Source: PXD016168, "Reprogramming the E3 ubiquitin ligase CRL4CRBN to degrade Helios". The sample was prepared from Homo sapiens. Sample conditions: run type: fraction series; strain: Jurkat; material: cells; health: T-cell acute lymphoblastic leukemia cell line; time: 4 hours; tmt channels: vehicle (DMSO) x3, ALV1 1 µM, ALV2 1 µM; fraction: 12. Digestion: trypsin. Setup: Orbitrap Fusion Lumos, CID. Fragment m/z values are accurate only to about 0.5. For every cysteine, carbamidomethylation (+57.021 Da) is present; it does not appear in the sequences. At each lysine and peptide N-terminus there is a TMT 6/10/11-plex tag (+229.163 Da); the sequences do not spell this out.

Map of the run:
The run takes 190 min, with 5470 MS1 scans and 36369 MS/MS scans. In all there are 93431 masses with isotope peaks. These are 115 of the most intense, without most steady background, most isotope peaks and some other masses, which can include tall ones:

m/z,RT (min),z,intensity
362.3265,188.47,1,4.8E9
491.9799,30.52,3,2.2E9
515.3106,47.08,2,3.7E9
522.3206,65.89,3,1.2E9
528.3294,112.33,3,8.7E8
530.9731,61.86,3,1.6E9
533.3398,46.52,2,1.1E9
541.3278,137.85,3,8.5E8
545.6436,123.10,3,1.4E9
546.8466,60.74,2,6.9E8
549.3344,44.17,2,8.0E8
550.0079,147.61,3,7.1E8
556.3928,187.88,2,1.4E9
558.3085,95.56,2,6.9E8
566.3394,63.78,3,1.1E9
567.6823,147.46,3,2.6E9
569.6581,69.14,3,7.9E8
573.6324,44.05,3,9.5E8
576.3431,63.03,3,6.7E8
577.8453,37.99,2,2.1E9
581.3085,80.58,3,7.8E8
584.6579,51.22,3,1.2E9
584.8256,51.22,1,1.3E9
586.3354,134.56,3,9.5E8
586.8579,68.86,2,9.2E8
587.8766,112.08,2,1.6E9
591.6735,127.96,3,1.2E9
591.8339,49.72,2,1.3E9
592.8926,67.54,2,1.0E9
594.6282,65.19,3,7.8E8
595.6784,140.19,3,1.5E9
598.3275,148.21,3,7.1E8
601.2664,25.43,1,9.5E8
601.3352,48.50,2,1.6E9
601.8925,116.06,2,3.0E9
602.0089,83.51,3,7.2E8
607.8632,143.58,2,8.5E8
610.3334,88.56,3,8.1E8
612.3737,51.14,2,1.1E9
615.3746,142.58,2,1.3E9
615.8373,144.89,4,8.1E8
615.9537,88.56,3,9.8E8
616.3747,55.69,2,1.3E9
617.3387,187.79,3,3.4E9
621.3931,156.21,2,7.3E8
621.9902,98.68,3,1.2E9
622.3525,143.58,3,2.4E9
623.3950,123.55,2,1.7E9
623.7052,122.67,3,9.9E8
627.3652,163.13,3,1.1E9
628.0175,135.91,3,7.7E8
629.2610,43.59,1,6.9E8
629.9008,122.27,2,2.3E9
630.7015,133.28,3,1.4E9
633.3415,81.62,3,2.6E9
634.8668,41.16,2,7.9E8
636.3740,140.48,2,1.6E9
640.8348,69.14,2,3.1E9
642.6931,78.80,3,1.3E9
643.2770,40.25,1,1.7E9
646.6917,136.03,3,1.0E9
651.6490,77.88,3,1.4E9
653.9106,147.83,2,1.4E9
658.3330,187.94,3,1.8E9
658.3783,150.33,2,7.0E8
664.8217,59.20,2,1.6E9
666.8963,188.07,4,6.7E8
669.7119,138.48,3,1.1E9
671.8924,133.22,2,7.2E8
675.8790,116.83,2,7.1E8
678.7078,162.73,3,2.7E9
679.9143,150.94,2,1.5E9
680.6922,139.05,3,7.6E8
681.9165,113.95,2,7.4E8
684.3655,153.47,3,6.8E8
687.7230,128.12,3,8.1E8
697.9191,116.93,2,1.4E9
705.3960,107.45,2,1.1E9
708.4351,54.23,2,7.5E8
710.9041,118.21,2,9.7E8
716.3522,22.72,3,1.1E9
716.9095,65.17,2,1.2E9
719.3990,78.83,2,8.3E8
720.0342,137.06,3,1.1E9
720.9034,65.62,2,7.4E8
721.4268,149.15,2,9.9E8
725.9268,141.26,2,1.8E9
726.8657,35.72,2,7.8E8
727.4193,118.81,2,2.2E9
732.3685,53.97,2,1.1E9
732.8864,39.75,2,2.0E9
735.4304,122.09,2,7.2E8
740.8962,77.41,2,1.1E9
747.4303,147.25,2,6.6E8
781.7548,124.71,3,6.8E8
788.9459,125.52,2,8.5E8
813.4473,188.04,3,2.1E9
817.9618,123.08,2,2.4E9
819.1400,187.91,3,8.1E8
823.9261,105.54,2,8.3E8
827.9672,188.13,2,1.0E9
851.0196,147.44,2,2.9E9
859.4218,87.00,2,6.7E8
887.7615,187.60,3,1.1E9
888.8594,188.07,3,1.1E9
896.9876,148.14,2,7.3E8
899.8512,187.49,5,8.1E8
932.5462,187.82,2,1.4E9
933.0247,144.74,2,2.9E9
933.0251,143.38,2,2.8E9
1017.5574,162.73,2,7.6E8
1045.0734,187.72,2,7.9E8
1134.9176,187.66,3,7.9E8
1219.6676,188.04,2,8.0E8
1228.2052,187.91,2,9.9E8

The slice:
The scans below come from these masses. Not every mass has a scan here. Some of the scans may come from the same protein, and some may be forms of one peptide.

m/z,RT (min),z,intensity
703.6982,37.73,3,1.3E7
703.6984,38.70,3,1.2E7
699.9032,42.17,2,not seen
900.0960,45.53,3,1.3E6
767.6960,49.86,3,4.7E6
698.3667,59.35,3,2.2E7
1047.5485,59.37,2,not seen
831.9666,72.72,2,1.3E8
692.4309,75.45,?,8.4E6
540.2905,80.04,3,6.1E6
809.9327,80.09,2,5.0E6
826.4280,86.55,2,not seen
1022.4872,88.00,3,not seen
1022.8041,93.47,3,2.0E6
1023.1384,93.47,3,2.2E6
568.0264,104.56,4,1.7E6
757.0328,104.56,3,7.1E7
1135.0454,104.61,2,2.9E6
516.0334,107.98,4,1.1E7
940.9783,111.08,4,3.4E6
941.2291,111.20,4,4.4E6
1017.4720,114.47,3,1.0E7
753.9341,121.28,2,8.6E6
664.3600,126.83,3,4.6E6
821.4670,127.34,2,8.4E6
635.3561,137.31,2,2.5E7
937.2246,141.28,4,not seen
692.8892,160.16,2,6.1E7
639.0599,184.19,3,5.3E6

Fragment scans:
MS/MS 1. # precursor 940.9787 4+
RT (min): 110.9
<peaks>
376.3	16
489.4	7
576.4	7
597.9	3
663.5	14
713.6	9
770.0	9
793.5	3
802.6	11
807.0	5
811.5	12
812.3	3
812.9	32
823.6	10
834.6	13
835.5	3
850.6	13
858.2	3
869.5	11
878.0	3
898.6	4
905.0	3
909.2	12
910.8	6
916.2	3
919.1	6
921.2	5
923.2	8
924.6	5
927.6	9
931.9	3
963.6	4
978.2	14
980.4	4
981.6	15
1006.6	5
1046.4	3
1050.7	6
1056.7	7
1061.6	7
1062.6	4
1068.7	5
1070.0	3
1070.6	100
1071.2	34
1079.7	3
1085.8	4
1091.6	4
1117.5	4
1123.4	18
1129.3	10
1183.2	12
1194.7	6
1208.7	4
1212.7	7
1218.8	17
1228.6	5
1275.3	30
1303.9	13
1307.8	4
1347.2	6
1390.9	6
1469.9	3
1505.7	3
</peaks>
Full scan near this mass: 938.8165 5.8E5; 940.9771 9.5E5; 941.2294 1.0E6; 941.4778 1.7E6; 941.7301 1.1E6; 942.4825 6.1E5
Peak annotations: {"y1 +K": 376.3, "y2 +L": 489.4, "y3 +S": 576.4, "y4 +S": 663.5, "y5 +C": 823.6, "y6 +T": 924.6, "y7 +G": 981.6, "y10 +GSS": 1212.7, "y14^2": 811.5, "b11^2": 713.6, "b12^2 +L": 770.0, "b13^2 +E": 834.6, "b14^2 +S": 878.0, "b16^2 +EA": 978.2, "b17^2 +G": 1006.6, "b18^2 +Q": 1070.6, "b20^2 +PQ": 1183.2, "b21^2 +A": 1218.8, "b22^2 +L": 1275.3, "b24^2 +GS": 1347.2, "b25^2 +S": 1390.9, "b27^2 +GT": 1469.9, "y7-18": 963.6, "y8-18": 1050.7, "y10-18": 1194.7, "y11-18": 1307.8, "y24^2 or b23^2": 1303.9}
Best hit: VM[Oxidation]SNLVEHNGVLESEAGQPQALGSSGTCSSLK
Reliability: 99%
Source protein: Ribosomal RNA processing protein 1 homolog B (RRP1B, Q14684)

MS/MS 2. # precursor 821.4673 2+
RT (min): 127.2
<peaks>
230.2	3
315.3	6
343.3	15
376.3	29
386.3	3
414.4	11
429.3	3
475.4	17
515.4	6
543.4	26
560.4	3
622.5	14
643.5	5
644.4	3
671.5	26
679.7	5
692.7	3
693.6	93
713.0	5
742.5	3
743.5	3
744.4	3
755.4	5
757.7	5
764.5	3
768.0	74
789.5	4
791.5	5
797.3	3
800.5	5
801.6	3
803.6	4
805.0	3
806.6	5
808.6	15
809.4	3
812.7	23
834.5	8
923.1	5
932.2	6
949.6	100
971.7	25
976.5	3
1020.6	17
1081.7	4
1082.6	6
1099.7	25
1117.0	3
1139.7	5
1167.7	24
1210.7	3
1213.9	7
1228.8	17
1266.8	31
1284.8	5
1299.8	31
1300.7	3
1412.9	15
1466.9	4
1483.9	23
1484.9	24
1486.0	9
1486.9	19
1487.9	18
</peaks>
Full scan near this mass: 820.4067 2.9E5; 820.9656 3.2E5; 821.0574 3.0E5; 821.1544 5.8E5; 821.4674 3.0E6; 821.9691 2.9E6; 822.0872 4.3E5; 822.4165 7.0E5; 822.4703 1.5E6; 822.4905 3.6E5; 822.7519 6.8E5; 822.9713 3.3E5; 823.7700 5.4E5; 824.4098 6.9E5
Peak annotations: {"y1 +K": 376.3, "y2 +V": 475.4, "y3 +F": 622.5, "y4 +A": 693.6, "y5 +D": 808.6, "y6 +Y": 971.7, "y7 +Q": 1099.7, "y8 +E": 1228.8, "y9 +A": 1299.8, "b1 +L": 343.3, "b2 +A": 414.4, "b3 +E": 543.4, "b4 +Q": 671.5, "b5 +Y": 834.5, "b6 +D": 949.6, "b7 +A": 1020.6, "b8 +F": 1167.7, "b9 +V": 1266.8, "y5-17": 791.5, "y7-18": 1081.7, "y7-17": 1082.6, "y8-18": 1210.7, "a1": 315.3, "a2": 386.3, "a3": 515.4, "a4": 643.5, "a5": 806.6, "a8": 1139.7, "parent-18^2": 812.7, "y5 isotope": 809.4, "y9 isotope": 1300.7}
Best hit: LAEQYDAFVK
Reliability: 99%
Source protein: Akirin-2 (AKIRIN2, Q53H80)

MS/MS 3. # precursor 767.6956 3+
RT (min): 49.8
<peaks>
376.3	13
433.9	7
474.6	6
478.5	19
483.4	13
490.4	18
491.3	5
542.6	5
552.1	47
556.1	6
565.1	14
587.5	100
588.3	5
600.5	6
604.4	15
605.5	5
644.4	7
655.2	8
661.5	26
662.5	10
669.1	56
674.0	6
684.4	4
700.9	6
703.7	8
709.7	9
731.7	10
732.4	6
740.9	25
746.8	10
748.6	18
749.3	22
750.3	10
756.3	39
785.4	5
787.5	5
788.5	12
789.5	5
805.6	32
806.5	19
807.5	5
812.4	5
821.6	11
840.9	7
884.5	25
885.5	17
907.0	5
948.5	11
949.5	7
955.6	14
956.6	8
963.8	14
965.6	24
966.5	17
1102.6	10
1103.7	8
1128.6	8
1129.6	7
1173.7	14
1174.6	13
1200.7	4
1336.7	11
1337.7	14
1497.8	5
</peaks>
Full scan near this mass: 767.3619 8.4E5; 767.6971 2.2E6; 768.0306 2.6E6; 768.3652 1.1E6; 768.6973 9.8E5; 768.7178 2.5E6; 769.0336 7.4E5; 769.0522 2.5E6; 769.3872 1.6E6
Peak annotations: {"y1 +K": 376.3, "y2 +N": 490.4, "y3 +N": 604.4, "y4 +G": 661.5, "y5 +S": 748.6, "y6 +G": 805.6, "y7 +C": 965.6, "y7^2": 483.4, "y8 +Y": 1128.6, "y8^2": 565.1, "y9^2 +A": 600.5, "y10^2 +M[Oxidation]": 674.0, "y11^2 +A": 709.7, "b4": 684.4, "b5 +T": 785.4, "b6 +V": 884.5, "b7 +A": 955.6, "b7^2": 478.5, "b8 +M[Oxidation]": 1102.6, "b8^2": 552.1, "b9 +A": 1173.7, "b9^2": 587.5, "b10 +Y": 1336.7, "b10^2": 669.1, "b11^2 +C": 749.3, "b16^2": 963.8, "y4-17": 644.4, "y6-18": 787.5, "y6-17": 788.5, "y7-17": 948.5, "y2 isotope": 491.3, "y3 isotope": 605.5, "y4 isotope": 662.5, "y6-17 isotope": 789.5, "y6 isotope": 806.5, "b6 isotope": 885.5, "y7-17 isotope": 949.5, "b7 isotope": 956.6, "y7 isotope": 966.5, "b8 isotope": 1103.7, "y8 isotope": 1129.6, "b9 isotope": 1174.6}
Best hit: SGM[Oxidation]YTVAM[Oxidation]AYCGSGNNK
Reliability: 99%
Source protein: 26S proteasome non-ATPase regulatory subunit 1 (PSMD1, Q99460)

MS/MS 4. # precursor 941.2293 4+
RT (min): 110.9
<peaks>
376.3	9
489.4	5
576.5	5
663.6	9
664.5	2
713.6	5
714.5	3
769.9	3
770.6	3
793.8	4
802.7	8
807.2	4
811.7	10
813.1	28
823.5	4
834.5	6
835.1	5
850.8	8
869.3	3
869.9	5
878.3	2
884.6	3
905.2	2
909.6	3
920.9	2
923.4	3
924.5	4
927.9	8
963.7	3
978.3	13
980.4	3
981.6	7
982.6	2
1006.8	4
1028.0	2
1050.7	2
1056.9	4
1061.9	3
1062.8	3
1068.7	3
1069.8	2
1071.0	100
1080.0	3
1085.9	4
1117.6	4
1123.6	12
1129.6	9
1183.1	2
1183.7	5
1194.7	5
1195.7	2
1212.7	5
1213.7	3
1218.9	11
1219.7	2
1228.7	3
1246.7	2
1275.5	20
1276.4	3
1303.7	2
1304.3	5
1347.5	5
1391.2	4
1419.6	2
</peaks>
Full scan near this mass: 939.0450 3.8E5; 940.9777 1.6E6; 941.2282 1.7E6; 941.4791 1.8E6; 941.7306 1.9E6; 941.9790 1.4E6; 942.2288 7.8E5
Peak annotations: {"y1 +K": 376.3, "y2 +L": 489.4, "y3 +S": 576.5, "y5 +CS": 823.5, "y6 +T": 924.5, "y7 +G": 981.6, "y8 +S": 1068.7, "y10 +GS": 1212.7, "y14^2": 811.7, "b12^2": 770.6, "b13^2 +E": 835.1, "b16^2 +SEA": 978.3, "b18^2 +GQ": 1071.0, "b20^2 +PQ": 1183.7, "b22^2 +AL": 1275.5, "b25^2 +GSS": 1391.2, "y7-18": 963.7, "y8-18": 1050.7, "y10-18": 1194.7, "y4 or y11^2": 663.6, "y7 isotope": 982.6, "y8 isotope": 1069.8, "y10 isotope": 1213.7}
Best hit: VM[Oxidation]SNLVEHN[Deamidated]GVLESEAGQPQALGSSGTCSSLK
Reliability: 35%
Alternative assignments: VM[Oxidation]SNLVEHNGVLESEAGQPQALGSSGTCSSLK as its M+1 isotope - 25%; VM[Oxidation]SN[Deamidated]LVEHNGVLESEAGQPQALGSSGTCSSLK - 25%
The extra dalton could be deamidation or an isotope peak.
Source protein: Ribosomal RNA processing protein 1 homolog B (RRP1B, Q14684)

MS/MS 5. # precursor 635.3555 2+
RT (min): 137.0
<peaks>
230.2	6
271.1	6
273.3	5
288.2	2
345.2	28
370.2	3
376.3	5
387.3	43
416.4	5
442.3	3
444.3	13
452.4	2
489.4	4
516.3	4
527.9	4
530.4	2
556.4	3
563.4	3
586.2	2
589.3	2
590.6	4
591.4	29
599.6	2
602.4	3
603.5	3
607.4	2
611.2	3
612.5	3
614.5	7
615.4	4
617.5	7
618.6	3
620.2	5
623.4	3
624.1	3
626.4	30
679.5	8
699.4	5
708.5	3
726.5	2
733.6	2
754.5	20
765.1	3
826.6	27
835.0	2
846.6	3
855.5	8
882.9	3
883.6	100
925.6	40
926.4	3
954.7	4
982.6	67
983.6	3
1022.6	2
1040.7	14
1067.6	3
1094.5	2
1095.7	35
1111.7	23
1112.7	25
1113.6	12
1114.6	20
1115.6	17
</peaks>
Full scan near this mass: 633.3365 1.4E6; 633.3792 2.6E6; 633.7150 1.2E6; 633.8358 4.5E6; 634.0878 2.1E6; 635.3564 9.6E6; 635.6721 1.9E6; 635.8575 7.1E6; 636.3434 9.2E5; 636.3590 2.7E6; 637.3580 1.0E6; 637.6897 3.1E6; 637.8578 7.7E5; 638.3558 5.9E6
Peak annotations: {"y2 +LR": 288.2, "y3 +V": 387.3, "y4 +E": 516.3, "y5 +Y": 679.5, "y6 +F": 826.6, "y7 +V": 925.6, "b1 +D": 345.2, "b2 +V": 444.3, "b3 +F": 591.4, "b4 +Y": 754.5, "b5 +E": 883.6, "b6 +V": 982.6, "b7 +L": 1095.7, "y3-17": 370.2, "a2": 416.4, "a3": 563.4, "a4": 726.5, "a5": 855.5, "a7": 1067.6, "parent-18^2": 626.4, "y7 isotope": 926.4, "b6 isotope": 983.6}
Best hit: DVFYEVLR
Reliability: 99%
Source protein: Codanin-1 (CDAN1, Q8IWY9)

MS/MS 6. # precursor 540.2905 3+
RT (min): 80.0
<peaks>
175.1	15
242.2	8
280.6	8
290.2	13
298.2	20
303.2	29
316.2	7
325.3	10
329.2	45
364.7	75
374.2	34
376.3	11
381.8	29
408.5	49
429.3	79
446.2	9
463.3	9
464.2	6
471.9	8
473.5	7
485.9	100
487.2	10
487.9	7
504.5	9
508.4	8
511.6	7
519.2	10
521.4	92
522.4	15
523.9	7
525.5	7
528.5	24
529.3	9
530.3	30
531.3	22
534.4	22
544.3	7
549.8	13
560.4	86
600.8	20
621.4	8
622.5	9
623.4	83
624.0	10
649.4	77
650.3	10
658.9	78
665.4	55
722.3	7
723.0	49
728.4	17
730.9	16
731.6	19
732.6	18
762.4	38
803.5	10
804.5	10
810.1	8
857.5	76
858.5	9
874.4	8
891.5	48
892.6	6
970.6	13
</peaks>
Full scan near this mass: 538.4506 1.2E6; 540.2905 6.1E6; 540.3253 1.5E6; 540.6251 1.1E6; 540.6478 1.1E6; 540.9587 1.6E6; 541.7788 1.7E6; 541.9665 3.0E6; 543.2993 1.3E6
Peak annotations: {"y1 +R": 175.1, "y2 +Q": 303.2, "y3 +A": 374.2, "y4 +F": 521.4, "y5 +Q": 649.4, "y5^2": 325.3, "y6 +I": 762.4, "y6^2": 381.8, "y7 +E": 891.5, "y7^2": 446.2, "y9^2 +PA": 530.3, "b3 +AMQ": 560.4, "b5 +PA": 728.4, "b6 +E": 857.5, "b6^2": 429.3, "b7 +I": 970.6, "b7^2": 485.9, "b8^2 +Q": 549.8, "b9^2 +F": 623.4, "b10^2 +A": 658.9, "b11^2 +Q": 723.0, "y7-17": 874.4, "parent-18^3": 534.4, "y4 isotope": 522.4, "y5 isotope": 650.3, "b6 isotope": 858.5, "y7 isotope": 892.6}
Best hit: AMQPAEIQFAQR
Reliability: 99%
Source protein: Ribosomal RNA processing protein 1 homolog B (RRP1B, Q14684)

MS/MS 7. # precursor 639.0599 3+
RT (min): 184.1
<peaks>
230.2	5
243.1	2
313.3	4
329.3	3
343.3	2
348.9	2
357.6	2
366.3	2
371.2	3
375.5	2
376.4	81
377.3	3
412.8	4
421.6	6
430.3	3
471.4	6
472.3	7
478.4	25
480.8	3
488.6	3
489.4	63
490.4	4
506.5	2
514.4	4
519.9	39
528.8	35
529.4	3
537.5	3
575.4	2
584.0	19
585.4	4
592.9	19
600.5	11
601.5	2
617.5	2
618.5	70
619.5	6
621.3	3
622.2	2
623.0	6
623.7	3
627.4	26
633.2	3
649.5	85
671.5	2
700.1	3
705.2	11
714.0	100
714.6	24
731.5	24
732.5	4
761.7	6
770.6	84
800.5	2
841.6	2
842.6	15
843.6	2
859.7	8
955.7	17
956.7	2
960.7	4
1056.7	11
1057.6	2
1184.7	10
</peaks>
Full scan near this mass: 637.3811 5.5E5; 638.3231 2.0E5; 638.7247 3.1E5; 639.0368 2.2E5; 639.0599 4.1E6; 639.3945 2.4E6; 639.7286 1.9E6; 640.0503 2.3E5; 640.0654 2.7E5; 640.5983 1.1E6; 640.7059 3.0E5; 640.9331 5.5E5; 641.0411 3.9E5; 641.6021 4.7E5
Peak annotations: {"y1 +K": 376.4, "y2 +L": 489.4, "y3 +E": 618.5, "y4 +L": 731.5, "y5 +Q": 859.7, "y6 +T": 960.7, "y6^2": 480.8, "y7^2 +L": 537.5, "b1 +V": 329.3, "b3 +GQ": 514.4, "b4 +L": 627.4, "b6 +SQ": 842.6, "b7 +L": 955.7, "b7^2": 478.4, "b8 +T": 1056.7, "b8^2": 528.8, "b9 +Q": 1184.7, "b9^2": 592.9, "b10^2 +L": 649.5, "b11^2 +E": 714.0, "b12^2 +L": 770.6, "y2-18": 471.4, "y3-18": 600.5, "y5-18": 841.6, "b6-18^2": 412.8, "b8-18^2": 519.9, "b9-18^2": 584.0, "b11-18^2": 705.2, "y1 isotope": 377.3, "y2 isotope": 490.4, "y3 isotope": 619.5, "y4 isotope": 732.5, "b6 isotope": 843.6, "b7 isotope": 956.7, "b8 isotope": 1057.6}
Best hit: VGQLSQLTQLELK
Reliability: 99%
Source protein: Volume-regulated anion channel subunit LRRC8D (LRRC8D, Q7L1W4)

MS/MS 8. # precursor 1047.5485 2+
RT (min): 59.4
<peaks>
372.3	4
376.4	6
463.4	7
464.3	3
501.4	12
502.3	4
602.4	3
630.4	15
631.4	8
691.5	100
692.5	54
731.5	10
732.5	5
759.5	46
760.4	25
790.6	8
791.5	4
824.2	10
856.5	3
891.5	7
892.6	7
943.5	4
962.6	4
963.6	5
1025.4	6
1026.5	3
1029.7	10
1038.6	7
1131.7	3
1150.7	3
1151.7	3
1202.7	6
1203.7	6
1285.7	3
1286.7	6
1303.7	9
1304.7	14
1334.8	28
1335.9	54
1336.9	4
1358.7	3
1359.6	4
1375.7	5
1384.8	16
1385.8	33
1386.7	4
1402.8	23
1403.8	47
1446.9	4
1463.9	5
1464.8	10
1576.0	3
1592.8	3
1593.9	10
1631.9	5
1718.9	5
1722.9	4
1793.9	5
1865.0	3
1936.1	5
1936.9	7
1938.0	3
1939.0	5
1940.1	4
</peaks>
Peak annotations: {"y1 +K": 376.4, "y2 +S": 463.4, "y4 +PM": 691.5, "y5 +V": 790.6, "y6 +T": 891.5, "y7 +A": 962.6, "y9 +TS": 1150.7, "y11 +PS": 1334.8, "y12 +E": 1463.9, "y13 +E": 1592.8, "b2 +AA": 372.3, "b3 +E": 501.4, "b4 +E": 630.4, "b5 +E": 759.5, "b6 +P": 856.5, "b7 +S": 943.5, "b9 +TS": 1131.7, "b10 +A": 1202.7, "b11 +T": 1303.7, "b12 +V": 1402.8, "y12-17": 1446.9, "y13-17": 1576.0, "b11-18": 1285.7, "b12-18": 1384.8, "b12-17": 1385.8, "a4": 602.4, "a5": 731.5, "b3 isotope": 502.3, "b4 isotope": 631.4, "y4 isotope": 692.5, "b5 isotope": 760.4, "y5 isotope": 791.5, "b12-17 isotope": 1386.7}
Best hit: AAEEEPSTSATVPMSK as its M+1 isotope
Reliability: 99%
Source protein: RING-type E3 ubiquitin-protein ligase PPIL2 (PPIL2, Q13356)

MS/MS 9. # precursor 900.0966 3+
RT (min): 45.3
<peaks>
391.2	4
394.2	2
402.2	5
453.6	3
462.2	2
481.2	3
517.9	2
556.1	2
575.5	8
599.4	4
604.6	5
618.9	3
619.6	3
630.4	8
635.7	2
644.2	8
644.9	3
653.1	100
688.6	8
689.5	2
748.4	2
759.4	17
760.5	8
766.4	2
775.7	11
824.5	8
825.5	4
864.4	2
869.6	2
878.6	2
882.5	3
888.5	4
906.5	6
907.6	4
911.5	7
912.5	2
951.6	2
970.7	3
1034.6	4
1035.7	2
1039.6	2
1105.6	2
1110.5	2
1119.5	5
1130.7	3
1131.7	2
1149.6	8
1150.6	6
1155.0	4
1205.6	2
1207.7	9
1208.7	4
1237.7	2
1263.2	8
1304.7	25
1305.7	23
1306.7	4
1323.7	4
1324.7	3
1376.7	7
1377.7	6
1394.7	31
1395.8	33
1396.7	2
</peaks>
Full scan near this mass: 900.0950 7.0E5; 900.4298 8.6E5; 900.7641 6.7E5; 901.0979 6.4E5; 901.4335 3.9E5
Peak annotations: {"y3 +TDR": 391.2, "y5 +HA": 599.4, "y7 +PQ": 824.5, "y8 +S": 911.5, "y9 +Q": 1039.6, "y11 +PA": 1207.7, "y12 +P": 1304.7, "y12^2": 653.1, "y13^2 +A": 688.6, "y15^2 +SS": 775.7, "y18^2 +FQD": 970.7, "b2 +AT": 402.2, "b4 +PM": 630.4, "b5 +E": 759.4, "b6 +F": 906.5, "b7 +Q": 1034.6, "b10 +DSS": 1323.7, "b11 +A": 1394.7, "b11-18": 1376.7, "y12-18^2 or y12-17^2": 644.2, "b5 isotope": 760.5, "y7 isotope": 825.5, "b6 isotope": 907.6, "y8 isotope": 912.5, "b7 isotope": 1035.7, "y11 isotope": 1208.7, "b10 isotope": 1324.7, "b11 isotope": 1395.8}
Best hit: ATPMEFQDSSAPPAQSPQHATDR
Reliability: 99%
Source protein: Microtubule organization protein AKNA (AKNA, Q7Z591)

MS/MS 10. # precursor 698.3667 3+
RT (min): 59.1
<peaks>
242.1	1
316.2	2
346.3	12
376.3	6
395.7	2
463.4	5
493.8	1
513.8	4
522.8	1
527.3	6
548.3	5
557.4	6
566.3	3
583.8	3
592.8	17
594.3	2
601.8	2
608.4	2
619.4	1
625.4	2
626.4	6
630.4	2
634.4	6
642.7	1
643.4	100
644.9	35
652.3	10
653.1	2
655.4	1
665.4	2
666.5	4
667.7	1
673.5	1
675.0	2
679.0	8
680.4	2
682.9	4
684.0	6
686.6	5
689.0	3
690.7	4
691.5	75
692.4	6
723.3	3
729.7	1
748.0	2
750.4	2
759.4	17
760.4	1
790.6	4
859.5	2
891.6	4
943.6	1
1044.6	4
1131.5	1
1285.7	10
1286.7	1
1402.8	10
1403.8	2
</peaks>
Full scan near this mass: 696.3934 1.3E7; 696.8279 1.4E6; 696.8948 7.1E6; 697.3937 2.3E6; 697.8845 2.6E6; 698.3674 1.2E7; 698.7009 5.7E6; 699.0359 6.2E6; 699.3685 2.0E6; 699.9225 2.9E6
Peak annotations: {"y1 +K": 376.3, "y2 +S": 463.4, "y3 +M": 594.3, "y4 +P": 691.5, "y4^2": 346.3, "y5 +V": 790.6, "y5^2": 395.7, "y6 +T": 891.6, "b4": 630.4, "b5 +E": 759.4, "b8 +PST": 1044.6, "b9^2 +S": 566.3, "b11^2 +AT": 652.3, "b12 +V": 1402.8, "b15^2 +PMS": 859.5, "b8-18^2": 513.8, "b9-18^2": 557.4, "b10-18^2": 592.8, "b11-18": 1285.7, "b11-18^2": 643.4, "y4 isotope": 692.4, "b5 isotope": 760.4, "b11-18 isotope": 1286.7, "b12 isotope": 1403.8}
Best hit: AAEEEPSTSATVPMSK
Reliability: 99%
Source protein: RING-type E3 ubiquitin-protein ligase PPIL2 (PPIL2, Q13356)

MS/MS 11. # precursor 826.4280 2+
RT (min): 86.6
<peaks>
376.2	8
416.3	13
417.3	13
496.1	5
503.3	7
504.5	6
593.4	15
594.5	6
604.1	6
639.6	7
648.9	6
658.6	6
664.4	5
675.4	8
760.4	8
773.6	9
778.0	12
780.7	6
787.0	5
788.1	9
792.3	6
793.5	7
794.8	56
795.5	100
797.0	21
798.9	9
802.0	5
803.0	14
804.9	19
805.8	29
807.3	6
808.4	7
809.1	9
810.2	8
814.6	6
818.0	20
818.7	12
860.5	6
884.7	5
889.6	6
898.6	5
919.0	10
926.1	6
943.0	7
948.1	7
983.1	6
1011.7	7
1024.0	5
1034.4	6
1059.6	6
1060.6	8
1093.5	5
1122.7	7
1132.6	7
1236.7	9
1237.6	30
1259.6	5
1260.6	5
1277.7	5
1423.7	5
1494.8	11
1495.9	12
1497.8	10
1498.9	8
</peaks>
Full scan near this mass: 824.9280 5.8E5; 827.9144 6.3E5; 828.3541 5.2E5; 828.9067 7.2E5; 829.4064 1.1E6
Peak annotations: {"y3 +QLR": 416.3, "y9": 1059.6, "y11 +AE": 1259.6, "b3 +YAE": 593.4, "b4 +A": 664.4, "b5 +E": 793.5, "b9": 1236.7, "b6-18": 889.6, "b3 isotope": 594.5}
Best hit: YAEAENTIDQLR
Reliability: 90%
Source protein: Microtubule organization protein AKNA (AKNA, Q7Z591)

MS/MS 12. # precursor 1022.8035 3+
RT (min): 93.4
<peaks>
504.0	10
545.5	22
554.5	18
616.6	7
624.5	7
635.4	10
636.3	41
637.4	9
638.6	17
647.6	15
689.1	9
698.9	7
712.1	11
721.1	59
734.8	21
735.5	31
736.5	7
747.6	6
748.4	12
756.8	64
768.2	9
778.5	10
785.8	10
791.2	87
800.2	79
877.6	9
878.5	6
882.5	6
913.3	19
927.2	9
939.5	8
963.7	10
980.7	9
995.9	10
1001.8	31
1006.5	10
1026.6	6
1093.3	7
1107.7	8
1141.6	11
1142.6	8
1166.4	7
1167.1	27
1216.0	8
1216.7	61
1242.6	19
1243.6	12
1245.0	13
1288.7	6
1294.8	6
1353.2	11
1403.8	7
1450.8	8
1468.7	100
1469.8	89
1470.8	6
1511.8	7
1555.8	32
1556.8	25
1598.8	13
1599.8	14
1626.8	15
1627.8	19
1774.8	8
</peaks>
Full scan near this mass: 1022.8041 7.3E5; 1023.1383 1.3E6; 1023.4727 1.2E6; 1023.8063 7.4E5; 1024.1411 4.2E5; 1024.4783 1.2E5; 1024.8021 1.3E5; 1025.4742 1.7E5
Peak annotations: {"y6": 636.3, "y7 +V": 735.5, "y8 +F": 882.5, "y9 +G": 939.5, "y10 +S": 1026.6, "y11 +D": 1141.6, "y12 +T": 1242.6, "y14 +PE": 1468.7, "y14^2": 734.8, "y15 +S": 1555.8, "y15^2": 778.5, "y16 +A": 1626.8, "y18^2 +WM[Oxidation]": 980.7, "b5": 635.4, "b6 +L": 748.4, "b7 +E": 877.6, "b8 +E": 1006.5, "b8^2": 504.0, "b9 +T": 1107.7, "b9^2": 554.5, "b10^2 +W": 647.6, "b11^2 +M[Oxidation]": 721.1, "b12 +A": 1511.8, "b12^2": 756.8, "b13 +S": 1598.8, "b13^2": 800.2, "b15^2 +PE": 913.3, "b16^2 +T": 963.7, "b19^2 +DSG": 1093.3, "b20^2 +F": 1166.4, "b21^2 +V": 1216.0, "b22^2 +G": 1245.0, "y14-18": 1450.8, "b13-18^2": 791.2, "y6 isotope": 637.4, "y7 isotope": 736.5, "y11 isotope": 1142.6, "y12 isotope": 1243.6, "y14 isotope": 1469.8, "y15 isotope": 1556.8, "b13 isotope": 1599.8}
Best hit: GGGPHLEETWM[Oxidation]ASPETDSGFVGSETSR
Reliability: 99%
Source protein: Microtubule organization protein AKNA (AKNA, Q7Z591)

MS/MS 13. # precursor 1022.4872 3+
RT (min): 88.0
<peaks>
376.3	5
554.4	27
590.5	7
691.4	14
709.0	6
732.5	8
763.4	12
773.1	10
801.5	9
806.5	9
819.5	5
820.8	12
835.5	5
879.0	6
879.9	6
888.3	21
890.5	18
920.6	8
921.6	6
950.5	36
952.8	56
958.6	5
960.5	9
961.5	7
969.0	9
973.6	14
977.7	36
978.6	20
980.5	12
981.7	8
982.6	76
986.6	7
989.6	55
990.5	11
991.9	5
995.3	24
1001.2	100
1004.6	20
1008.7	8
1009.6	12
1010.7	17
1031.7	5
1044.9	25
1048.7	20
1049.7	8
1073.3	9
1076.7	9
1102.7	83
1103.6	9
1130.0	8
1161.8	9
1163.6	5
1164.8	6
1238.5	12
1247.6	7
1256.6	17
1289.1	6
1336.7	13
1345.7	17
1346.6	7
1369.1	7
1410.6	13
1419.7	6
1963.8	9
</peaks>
Peak annotations: {"y5": 554.4, "y6 +H": 691.4, "y8 +GS": 835.5, "y11 +GPS": 1076.7, "y12 +S": 1163.6, "y15^2 +M[Oxidation]SQ": 763.4, "y16^2 +D": 820.8, "y19 +PPE": 1963.8, "y19^2": 982.6, "b4": 732.5, "b5 +S": 819.5, "b6 +A": 890.5, "b7 +V": 989.6, "b8 +L": 1102.7, "b14^2": 888.3, "b22^2": 1256.6, "b24^2 +PQ": 1369.1, "y19-18^2": 973.6, "b5-18": 801.5, "b14-18^2": 879.0, "b16-18^2": 986.6, "b22-18^2": 1247.6, "b7 isotope": 990.5, "b8 isotope": 1103.6}
Best hit: EMLESAVLPPEDM[Oxidation]SQSGPSGSHPQGPR
Reliability: 99%
Source protein: Ribosomal RNA processing protein 1 homolog B (RRP1B, Q14684)

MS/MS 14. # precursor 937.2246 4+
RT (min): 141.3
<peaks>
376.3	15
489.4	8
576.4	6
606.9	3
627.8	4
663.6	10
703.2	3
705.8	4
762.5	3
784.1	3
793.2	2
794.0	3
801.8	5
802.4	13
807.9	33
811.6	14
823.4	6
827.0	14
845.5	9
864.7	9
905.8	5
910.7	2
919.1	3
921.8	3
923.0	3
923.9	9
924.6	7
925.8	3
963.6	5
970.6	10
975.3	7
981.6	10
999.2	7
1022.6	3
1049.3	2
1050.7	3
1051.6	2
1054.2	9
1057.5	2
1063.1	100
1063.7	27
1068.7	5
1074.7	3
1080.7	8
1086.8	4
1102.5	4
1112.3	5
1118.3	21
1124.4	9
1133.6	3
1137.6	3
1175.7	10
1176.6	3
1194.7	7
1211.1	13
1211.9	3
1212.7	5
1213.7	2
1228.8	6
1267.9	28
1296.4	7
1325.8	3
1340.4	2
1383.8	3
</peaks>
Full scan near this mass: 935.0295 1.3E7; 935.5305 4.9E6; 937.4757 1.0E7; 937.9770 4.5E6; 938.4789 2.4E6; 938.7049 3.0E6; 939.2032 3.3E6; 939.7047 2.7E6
Compared with scan 1, this peptide measures about 15.02 Da lighter. Recurring here: scan 1's y1, y2, y3, y5, y6, y7, y10 and y14^2. Moved by the same mass, divided by the ion's charge: that scan's b12^2 to 762.5, b13^2 to 827.0, b16^2 to 970.6, b17^2 to 999.2, b18^2 to 1063.1.
Peak annotations: {"y1 +K": 376.3, "y2 +L": 489.4, "y3 +S": 576.4, "y5 +CS": 823.4, "y6 +T": 924.6, "y7 +G": 981.6, "y8 +S": 1068.7, "y10 +GS": 1212.7, "y10^2": 606.9, "y11 +L": 1325.8, "y14^2 +PQA": 811.6, "b12^2": 762.5, "b13^2 +E": 827.0, "b16^2 +SEA": 970.6, "b17^2 +G": 999.2, "b18^2 +Q": 1063.1, "b20^2 +PQ": 1175.7, "b21^2 +A": 1211.1, "b22^2 +L": 1267.9, "b23^2 +G": 1296.4, "y7-18": 963.6, "y8-18": 1050.7, "y9-18": 1137.6, "y10-18": 1194.7, "b18-18^2": 1054.2, "a6": 845.5, "y4 or y11^2": 663.6, "y10 isotope": 1213.7}
Best hit: VMSNLVEHN[Deamidated]GVLESEAGQPQALGSSGTCSSLK
Reliability: 80%
Alternative assignments: VMSN[Deamidated]LVEHNGVLESEAGQPQALGSSGTCSSLK - 15%
Localization is not certain.
Source protein: Ribosomal RNA processing protein 1 homolog B (RRP1B, Q14684)

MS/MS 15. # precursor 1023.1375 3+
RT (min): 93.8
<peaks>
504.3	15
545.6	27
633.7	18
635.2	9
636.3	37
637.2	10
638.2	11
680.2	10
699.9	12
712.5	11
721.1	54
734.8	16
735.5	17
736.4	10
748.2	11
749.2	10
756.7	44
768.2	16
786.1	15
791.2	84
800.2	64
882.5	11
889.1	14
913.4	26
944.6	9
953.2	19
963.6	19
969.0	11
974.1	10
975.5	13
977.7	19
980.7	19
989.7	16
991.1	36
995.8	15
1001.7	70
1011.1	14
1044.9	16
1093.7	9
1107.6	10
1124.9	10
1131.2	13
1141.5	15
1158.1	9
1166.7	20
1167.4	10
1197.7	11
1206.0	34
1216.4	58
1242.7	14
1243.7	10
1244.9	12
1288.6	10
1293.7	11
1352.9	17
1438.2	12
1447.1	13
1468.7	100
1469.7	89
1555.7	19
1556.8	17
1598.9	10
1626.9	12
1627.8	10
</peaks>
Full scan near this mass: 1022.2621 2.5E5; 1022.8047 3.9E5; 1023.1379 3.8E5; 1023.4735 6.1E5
Peak annotations: {"y6": 636.3, "y7 +V": 735.5, "y8 +F": 882.5, "y11 +DSG": 1141.5, "y12 +T": 1242.7, "y14 +PE": 1468.7, "y14^2": 734.8, "y15 +S": 1555.7, "y16 +A": 1626.9, "y18^2 +WM[Oxidation]": 980.7, "b5": 635.2, "b9": 1107.6, "b10 +W": 1293.7, "b11^2 +M[Oxidation]": 721.1, "b12^2 +A": 756.7, "b13 +S": 1598.9, "b13^2": 800.2, "b15^2 +PE": 913.4, "b16^2 +T": 963.6, "b20^2": 1166.7, "b22^2 +VG": 1244.9, "b23^2 +S": 1288.6, "b24^2 +E": 1352.9, "b26^2 +TS": 1447.1, "b13-18^2": 791.2, "y22^2 or b21^2": 1216.4, "y6 isotope": 637.2, "y7 isotope": 736.4, "y12 isotope": 1243.7, "y14 isotope": 1469.7, "y15 isotope": 1556.8, "y16 isotope": 1627.8}
Best hit: GGGPHLEETWM[Oxidation]ASPETDSGFVGSETSR as its M+1 isotope
Reliability: 98%
Source protein: Microtubule organization protein AKNA (AKNA, Q7Z591)

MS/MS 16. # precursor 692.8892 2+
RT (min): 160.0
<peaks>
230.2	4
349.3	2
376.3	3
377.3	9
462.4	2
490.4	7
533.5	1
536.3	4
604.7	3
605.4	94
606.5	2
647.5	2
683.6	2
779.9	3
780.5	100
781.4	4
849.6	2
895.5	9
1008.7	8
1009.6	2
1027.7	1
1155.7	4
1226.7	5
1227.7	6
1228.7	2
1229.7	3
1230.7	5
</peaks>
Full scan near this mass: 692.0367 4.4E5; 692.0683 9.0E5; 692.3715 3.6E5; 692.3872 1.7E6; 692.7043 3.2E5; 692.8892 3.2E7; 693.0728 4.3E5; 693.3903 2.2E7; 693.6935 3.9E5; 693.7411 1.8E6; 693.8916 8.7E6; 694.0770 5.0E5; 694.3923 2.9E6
Peak annotations: {"y1 +K": 376.3, "y2 +C": 536.3, "y4 +PF": 780.5, "y5 +D": 895.5, "y6 +I": 1008.7, "b1 +F": 377.3, "b2 +I": 490.4, "b3 +D": 605.4, "b5 +PF": 849.6, "b6 +C": 1009.6, "a1": 349.3, "a2": 462.4, "b3 isotope": 606.5, "y4 isotope": 781.4}
Best hit: FIDPFCK
Reliability: 99%
Source protein: Ribosomal RNA processing protein 1 homolog B (RRP1B, Q14684)

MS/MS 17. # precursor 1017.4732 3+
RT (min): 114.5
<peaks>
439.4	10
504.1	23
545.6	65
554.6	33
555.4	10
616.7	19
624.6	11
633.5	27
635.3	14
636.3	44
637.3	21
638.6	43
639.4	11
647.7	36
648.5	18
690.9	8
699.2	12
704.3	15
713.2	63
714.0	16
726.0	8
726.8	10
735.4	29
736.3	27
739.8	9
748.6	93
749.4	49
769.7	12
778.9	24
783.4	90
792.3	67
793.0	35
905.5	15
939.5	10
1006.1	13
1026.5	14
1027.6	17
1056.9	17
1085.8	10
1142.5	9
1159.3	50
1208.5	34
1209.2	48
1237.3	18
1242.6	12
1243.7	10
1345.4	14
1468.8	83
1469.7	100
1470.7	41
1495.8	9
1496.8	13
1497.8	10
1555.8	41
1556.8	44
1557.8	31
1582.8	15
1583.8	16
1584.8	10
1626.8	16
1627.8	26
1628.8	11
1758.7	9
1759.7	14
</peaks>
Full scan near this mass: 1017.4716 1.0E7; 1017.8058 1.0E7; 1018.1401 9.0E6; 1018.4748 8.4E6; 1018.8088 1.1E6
Relative to scan 12, the neutral mass is about 15.99 Da lighter. Recurring here: scan 12's y6, y7, y9, y10, y12, y14, y15 and y16. Moved by the same mass, divided by the ion's charge: scan 12's b11^2 to 713.2, b12 to 1495.8, b13 to 1582.8, b13^2 to 792.3.
Peak annotations: {"y6": 636.3, "y7 +V": 735.4, "y9 +GF": 939.5, "y10 +S": 1026.5, "y12 +TD": 1242.6, "y14 +PE": 1468.8, "y15 +S": 1555.8, "y16 +A": 1626.8, "b5": 635.3, "b7^2 +LE": 439.4, "b8^2 +E": 504.1, "b9^2 +T": 554.6, "b10^2 +W": 647.7, "b11^2 +M": 713.2, "b12 +A": 1495.8, "b13 +S": 1582.8, "b13^2": 792.3, "b18^2": 1056.9, "y14-18^2": 726.0, "b6 or b12^2": 748.6, "y22^2 or b21^2": 1208.5, "y6 isotope": 637.3, "y12 isotope": 1243.7, "y15 isotope": 1556.8, "b13 isotope": 1583.8}
Best hit: GGGPHLEETWMASPETDSGFVGSETSR
Reliability: 99%
Source protein: Microtubule organization protein AKNA (AKNA, Q7Z591)

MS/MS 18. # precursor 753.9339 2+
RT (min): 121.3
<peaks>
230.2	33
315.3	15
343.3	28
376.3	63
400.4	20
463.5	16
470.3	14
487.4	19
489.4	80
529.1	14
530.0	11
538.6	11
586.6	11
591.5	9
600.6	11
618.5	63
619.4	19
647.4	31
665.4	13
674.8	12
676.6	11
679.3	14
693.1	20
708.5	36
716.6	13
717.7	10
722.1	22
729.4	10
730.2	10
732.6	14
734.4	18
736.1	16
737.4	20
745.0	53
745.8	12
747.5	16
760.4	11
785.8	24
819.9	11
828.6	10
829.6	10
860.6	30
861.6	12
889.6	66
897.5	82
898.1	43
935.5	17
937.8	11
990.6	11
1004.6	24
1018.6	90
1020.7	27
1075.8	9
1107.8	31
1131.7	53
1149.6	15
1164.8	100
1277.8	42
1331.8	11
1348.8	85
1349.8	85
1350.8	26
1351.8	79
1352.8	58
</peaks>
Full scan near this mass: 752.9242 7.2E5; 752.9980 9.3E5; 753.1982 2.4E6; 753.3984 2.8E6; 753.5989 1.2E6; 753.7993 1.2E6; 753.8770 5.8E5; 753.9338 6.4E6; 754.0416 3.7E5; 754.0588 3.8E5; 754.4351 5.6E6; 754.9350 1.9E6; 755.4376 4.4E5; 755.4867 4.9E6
Peak annotations: {"y1 +K": 376.3, "y2 +L": 489.4, "y3 +E": 618.5, "y4 +E": 747.5, "y5 +L": 860.6, "y6 +C": 1020.7, "y7 +S": 1107.8, "y8 +G": 1164.8, "b1 +L": 343.3, "b2 +G": 400.4, "b3 +S": 487.4, "b4 +C": 647.4, "b5 +L": 760.4, "b6 +E": 889.6, "b7 +E": 1018.6, "b8 +L": 1131.7, "a1": 315.3, "a5": 732.6, "a7": 990.6, "parent-18^2": 745.0, "y3 isotope": 619.4, "y5 isotope": 861.6}
Best hit: LGSCLEELK
Reliability: 99%
Source protein: Microtubule organization protein AKNA (AKNA, Q7Z591)

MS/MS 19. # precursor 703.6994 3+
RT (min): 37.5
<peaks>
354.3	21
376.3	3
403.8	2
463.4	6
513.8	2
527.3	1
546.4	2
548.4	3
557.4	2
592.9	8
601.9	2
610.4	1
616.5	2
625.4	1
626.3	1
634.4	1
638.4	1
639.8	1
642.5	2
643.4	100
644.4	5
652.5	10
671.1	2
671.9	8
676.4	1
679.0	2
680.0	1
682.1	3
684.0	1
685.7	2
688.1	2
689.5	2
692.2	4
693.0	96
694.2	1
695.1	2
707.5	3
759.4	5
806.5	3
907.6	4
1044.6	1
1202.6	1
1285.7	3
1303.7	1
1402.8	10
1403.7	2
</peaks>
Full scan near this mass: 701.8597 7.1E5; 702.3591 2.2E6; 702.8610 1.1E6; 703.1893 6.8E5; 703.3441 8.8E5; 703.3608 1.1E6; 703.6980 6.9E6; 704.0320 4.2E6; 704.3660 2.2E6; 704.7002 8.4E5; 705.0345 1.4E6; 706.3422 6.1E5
Compared with scan 10, the neutral mass is about 16.00 Da heavier. Shared peaks include scan 10's b5, b11^2, b12, y1 and y2. Shifted by that mass, divided by the ion's charge: that scan's y3 to 610.4, y4 to 707.5, y5 to 806.5, y5^2 to 403.8, y6 to 907.6.
Peak annotations: {"y1 +K": 376.3, "y2 +S": 463.4, "y3 +M[Oxidation]": 610.4, "y4 +P": 707.5, "y5 +V": 806.5, "y5^2": 403.8, "y6 +T": 907.6, "b5": 759.4, "b10": 1202.6, "b10^2": 601.9, "b11 +T": 1303.7, "b11^2": 652.5, "b12 +V": 1402.8, "y4-18": 689.5, "b9-18^2": 557.4, "b10-18^2": 592.9, "b11-18": 1285.7, "b11-18^2": 643.4, "b12-18^2": 693.0, "b2-18 or y4^2": 354.3, "b12 isotope": 1403.7}
Best hit: AAEEEPSTSATVPM[Oxidation]SK
Reliability: 99%
Source protein: RING-type E3 ubiquitin-protein ligase PPIL2 (PPIL2, Q13356)

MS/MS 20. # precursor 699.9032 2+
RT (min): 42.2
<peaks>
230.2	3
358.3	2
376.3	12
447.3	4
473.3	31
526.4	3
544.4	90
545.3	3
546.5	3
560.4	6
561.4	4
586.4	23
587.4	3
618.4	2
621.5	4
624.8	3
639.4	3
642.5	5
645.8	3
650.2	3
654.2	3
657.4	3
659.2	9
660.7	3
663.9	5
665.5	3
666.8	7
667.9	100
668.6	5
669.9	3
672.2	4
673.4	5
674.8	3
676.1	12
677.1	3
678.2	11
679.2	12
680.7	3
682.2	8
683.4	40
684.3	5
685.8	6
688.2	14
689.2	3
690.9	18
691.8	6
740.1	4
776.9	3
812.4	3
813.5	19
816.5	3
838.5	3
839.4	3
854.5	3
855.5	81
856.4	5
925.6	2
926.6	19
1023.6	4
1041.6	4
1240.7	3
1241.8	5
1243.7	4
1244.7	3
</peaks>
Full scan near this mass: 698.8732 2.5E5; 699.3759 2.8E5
Peak annotations: {"y1 +K": 376.3, "y2 +A": 447.3, "y3 +P": 544.4, "y4 +D": 659.2, "y6 +PG": 813.5, "y7 +L": 926.6, "y8 +D": 1041.6, "b2 +QD": 473.3, "b3 +L": 586.4, "b4 +P": 683.4, "b6 +GD": 855.5, "y3-18": 526.4, "b4-18": 665.5, "b6-17": 838.5, "parent-18^2": 690.9, "y3 isotope": 545.3, "b3 isotope": 587.4, "b4 isotope": 684.3, "b6 isotope": 856.4}
Best hit: QDLPGDPAK
Reliability: 99%
Source protein: Mitochondrial protein C2orf69 (C2orf69, Q8N8R5)

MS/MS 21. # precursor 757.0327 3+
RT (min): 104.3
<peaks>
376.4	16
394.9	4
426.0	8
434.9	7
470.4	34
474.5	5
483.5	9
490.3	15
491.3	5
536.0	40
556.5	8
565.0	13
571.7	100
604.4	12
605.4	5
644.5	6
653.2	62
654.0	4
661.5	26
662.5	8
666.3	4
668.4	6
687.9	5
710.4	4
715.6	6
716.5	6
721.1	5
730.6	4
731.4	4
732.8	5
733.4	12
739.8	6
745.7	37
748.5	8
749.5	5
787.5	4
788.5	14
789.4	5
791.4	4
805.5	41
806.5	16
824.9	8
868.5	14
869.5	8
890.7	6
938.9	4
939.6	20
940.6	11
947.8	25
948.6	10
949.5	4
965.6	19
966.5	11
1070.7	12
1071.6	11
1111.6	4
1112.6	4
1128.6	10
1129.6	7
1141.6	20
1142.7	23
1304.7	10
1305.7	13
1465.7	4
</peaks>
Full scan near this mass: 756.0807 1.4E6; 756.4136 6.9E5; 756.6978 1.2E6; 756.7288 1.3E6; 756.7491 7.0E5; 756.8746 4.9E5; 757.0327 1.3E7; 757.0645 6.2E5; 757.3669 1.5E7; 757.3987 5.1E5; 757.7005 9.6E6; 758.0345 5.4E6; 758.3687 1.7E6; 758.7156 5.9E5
Compared with scan 3, this peptide measures about 31.99 Da lighter. Shared peaks include scan 3's y3, y4, y5, y6, y7, y7^2, y8 and y8^2. Shifted by that mass, divided by the ion's charge: that scan's b8 to 1070.7, b8^2 to 536.0, b9 to 1141.6, b9^2 to 571.7, b10 to 1304.7.
Peak annotations: {"y1 +K": 376.4, "y2 +N": 490.3, "y3 +N": 604.4, "y4 +G": 661.5, "y5 +S": 748.5, "y6 +G": 805.5, "y7 +C": 965.6, "y7^2": 483.5, "y8 +Y": 1128.6, "y8^2": 565.0, "b4": 668.4, "b6 +TV": 868.5, "b7 +A": 939.6, "b7^2": 470.4, "b8 +M": 1070.7, "b8^2": 536.0, "b9 +A": 1141.6, "b9^2": 571.7, "b10 +Y": 1304.7, "b10^2": 653.2, "b15^2": 890.7, "y6-18": 787.5, "y6-17": 788.5, "y8-17": 1111.6, "y15^2 or y7-17": 948.6, "y2 isotope": 491.3, "y3 isotope": 605.4, "y4 isotope": 662.5, "y5 isotope": 749.5, "y6-17 isotope": 789.4, "y6 isotope": 806.5, "b6 isotope": 869.5, "b7 isotope": 940.6, "y7 isotope": 966.5, "y8 isotope": 1129.6}
Best hit: SGMYTVAMAYCGSGNNK
Reliability: 99%
Source protein: 26S proteasome non-ATPase regulatory subunit 1 (PSMD1, Q99460)

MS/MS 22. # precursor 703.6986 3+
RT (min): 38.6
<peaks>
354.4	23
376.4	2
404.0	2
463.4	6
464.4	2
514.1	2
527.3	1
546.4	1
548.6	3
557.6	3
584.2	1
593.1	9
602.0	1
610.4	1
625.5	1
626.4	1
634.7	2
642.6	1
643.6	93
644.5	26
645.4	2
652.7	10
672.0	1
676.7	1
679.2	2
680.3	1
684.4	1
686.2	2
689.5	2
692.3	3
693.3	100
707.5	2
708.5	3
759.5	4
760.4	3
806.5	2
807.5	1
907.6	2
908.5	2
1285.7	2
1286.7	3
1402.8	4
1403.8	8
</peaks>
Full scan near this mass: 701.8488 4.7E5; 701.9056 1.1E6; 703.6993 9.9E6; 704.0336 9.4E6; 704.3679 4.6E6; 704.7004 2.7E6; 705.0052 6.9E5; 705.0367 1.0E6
Same precursor as scan 19. The peaks in common include that scan's b5, b11^2, b12, y1, y2, y3, y5^2 and y6.
Peak annotations: {"y1 +K": 376.4, "y2 +S": 463.4, "y3 +M[Oxidation]": 610.4, "y5^2 +VP": 404.0, "y6 +T": 907.6, "b5": 759.5, "b11^2": 652.7, "b12 +V": 1402.8, "b8-18^2": 514.1, "b9-18^2": 557.6, "b10-18^2": 593.1, "b11-18^2": 643.6, "b12-18^2": 693.3, "y4^2 or b2-18": 354.4, "y2 isotope": 464.4}
Best hit: AAEEEPSTSATVPM[Oxidation]SK
Reliability: 90%
Source protein: RING-type E3 ubiquitin-protein ligase PPIL2 (PPIL2, Q13356)

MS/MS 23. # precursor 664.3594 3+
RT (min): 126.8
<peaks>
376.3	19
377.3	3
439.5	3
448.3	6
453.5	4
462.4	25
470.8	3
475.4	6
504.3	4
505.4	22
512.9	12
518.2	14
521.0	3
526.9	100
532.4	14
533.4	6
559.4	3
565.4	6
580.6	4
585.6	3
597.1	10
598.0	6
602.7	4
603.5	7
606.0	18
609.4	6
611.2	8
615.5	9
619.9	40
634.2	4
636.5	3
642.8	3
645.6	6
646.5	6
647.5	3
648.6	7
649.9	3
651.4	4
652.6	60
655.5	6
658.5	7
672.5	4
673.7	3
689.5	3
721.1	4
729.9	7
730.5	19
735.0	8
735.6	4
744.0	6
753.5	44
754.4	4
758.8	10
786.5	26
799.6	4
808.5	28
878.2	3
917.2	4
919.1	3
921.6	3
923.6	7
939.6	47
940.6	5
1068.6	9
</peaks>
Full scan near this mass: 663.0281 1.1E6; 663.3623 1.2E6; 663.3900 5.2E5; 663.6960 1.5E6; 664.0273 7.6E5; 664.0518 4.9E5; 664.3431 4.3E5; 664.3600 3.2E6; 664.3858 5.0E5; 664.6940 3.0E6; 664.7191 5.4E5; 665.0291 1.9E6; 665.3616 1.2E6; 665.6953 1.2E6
Peak annotations: {"y1 +K": 376.3, "y2 +E": 505.4, "y3 +F": 652.6, "y4 +T": 753.5, "y5 +W": 939.6, "y6 +E": 1068.6, "y7^2 +H": 603.5, "b3 +EIS": 559.4, "b4 +L": 672.5, "b5 +N": 786.5, "b6 +H": 923.6, "b6^2": 462.4, "b7^2 +E": 526.9, "b8^2 +W": 619.9, "b10^2 +TF": 744.0, "y5-18": 921.6, "b10-18^2": 735.0, "y4 isotope": 754.4, "y5 isotope": 940.6}
Best hit: EISLNHEWTFEK
Reliability: 99%
Source protein: Volume-regulated anion channel subunit LRRC8D (LRRC8D, Q7L1W4)

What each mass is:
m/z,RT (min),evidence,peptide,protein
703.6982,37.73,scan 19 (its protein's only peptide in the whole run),AAEEEPSTSATVPM[Oxidation]SK,PPIL2 (rests on one peptide)
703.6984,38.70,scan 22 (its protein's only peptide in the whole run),AAEEEPSTSATVPM[Oxidation]SK,PPIL2 (rests on one peptide)
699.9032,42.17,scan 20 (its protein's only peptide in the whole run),QDLPGDPAK,C2orf69 (rests on one peptide)
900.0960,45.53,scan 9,ATPMEFQDSSAPPAQSPQHATDR,AKNA
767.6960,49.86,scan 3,SGM[Oxidation]YTVAM[Oxidation]AYCGSGNNK,PSMD1
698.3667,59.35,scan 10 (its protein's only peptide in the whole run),AAEEEPSTSATVPMSK,PPIL2 (rests on one peptide)
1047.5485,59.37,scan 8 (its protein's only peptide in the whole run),AAEEEPSTSATVPMSK as its M+1 isotope,PPIL2 (rests on one peptide)
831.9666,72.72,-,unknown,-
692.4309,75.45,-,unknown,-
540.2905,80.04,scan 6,AMQPAEIQFAQR,RRP1B
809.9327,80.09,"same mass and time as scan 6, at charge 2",AMQPAEIQFAQR,RRP1B
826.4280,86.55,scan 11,YAEAENTIDQLR,AKNA
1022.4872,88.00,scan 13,EMLESAVLPPEDM[Oxidation]SQSGPSGSHPQGPR,RRP1B
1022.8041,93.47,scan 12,GGGPHLEETWM[Oxidation]ASPETDSGFVGSETSR,AKNA
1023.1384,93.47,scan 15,GGGPHLEETWM[Oxidation]ASPETDSGFVGSETSR as its M+1 isotope,AKNA
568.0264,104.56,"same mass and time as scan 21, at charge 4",SGMYTVAMAYCGSGNNK,PSMD1
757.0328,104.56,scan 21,SGMYTVAMAYCGSGNNK,PSMD1
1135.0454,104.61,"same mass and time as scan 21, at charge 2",SGMYTVAMAYCGSGNNK,PSMD1
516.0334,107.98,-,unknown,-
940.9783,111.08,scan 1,VM[Oxidation]SNLVEHNGVLESEAGQPQALGSSGTCSSLK,RRP1B
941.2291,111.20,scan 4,VM[Oxidation]SNLVEHN[Deamidated]GVLESEAGQPQALGSSGTCSSLK (uncertain),RRP1B
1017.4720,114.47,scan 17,GGGPHLEETWMASPETDSGFVGSETSR,AKNA
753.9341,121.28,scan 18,LGSCLEELK,AKNA
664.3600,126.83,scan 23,EISLNHEWTFEK,LRRC8D
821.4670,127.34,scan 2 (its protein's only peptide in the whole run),LAEQYDAFVK,AKIRIN2 (rests on one peptide)
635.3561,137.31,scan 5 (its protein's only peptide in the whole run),DVFYEVLR,CDAN1 (rests on one peptide)
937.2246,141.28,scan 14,VMSNLVEHN[Deamidated]GVLESEAGQPQALGSSGTCSSLK (site uncertain),RRP1B
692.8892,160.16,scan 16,FIDPFCK,RRP1B
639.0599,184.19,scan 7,VGQLSQLTQLELK,LRRC8D

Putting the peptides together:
- Scans 1, 4, 6, 13, 14 and 16: 4 peptides of Ribosomal RNA processing protein 1 homolog B (RRP1B, Q14684). These scans cover residues 4-15, 192-198, 485-511 and 601-632 of its 758 residues.
- Scans 7 and 23: 2 peptides of Volume-regulated anion channel subunit LRRC8D (LRRC8D, Q7L1W4). These scans cover residues 448-459 and 794-806 of its 858 residues.
- Scans 9, 11, 12, 15, 17 and 18: 4 peptides of Microtubule organization protein AKNA (AKNA, Q7Z591). These scans cover residues 257-279, 457-468, 648-656 and 907-933 of its 1439 residues.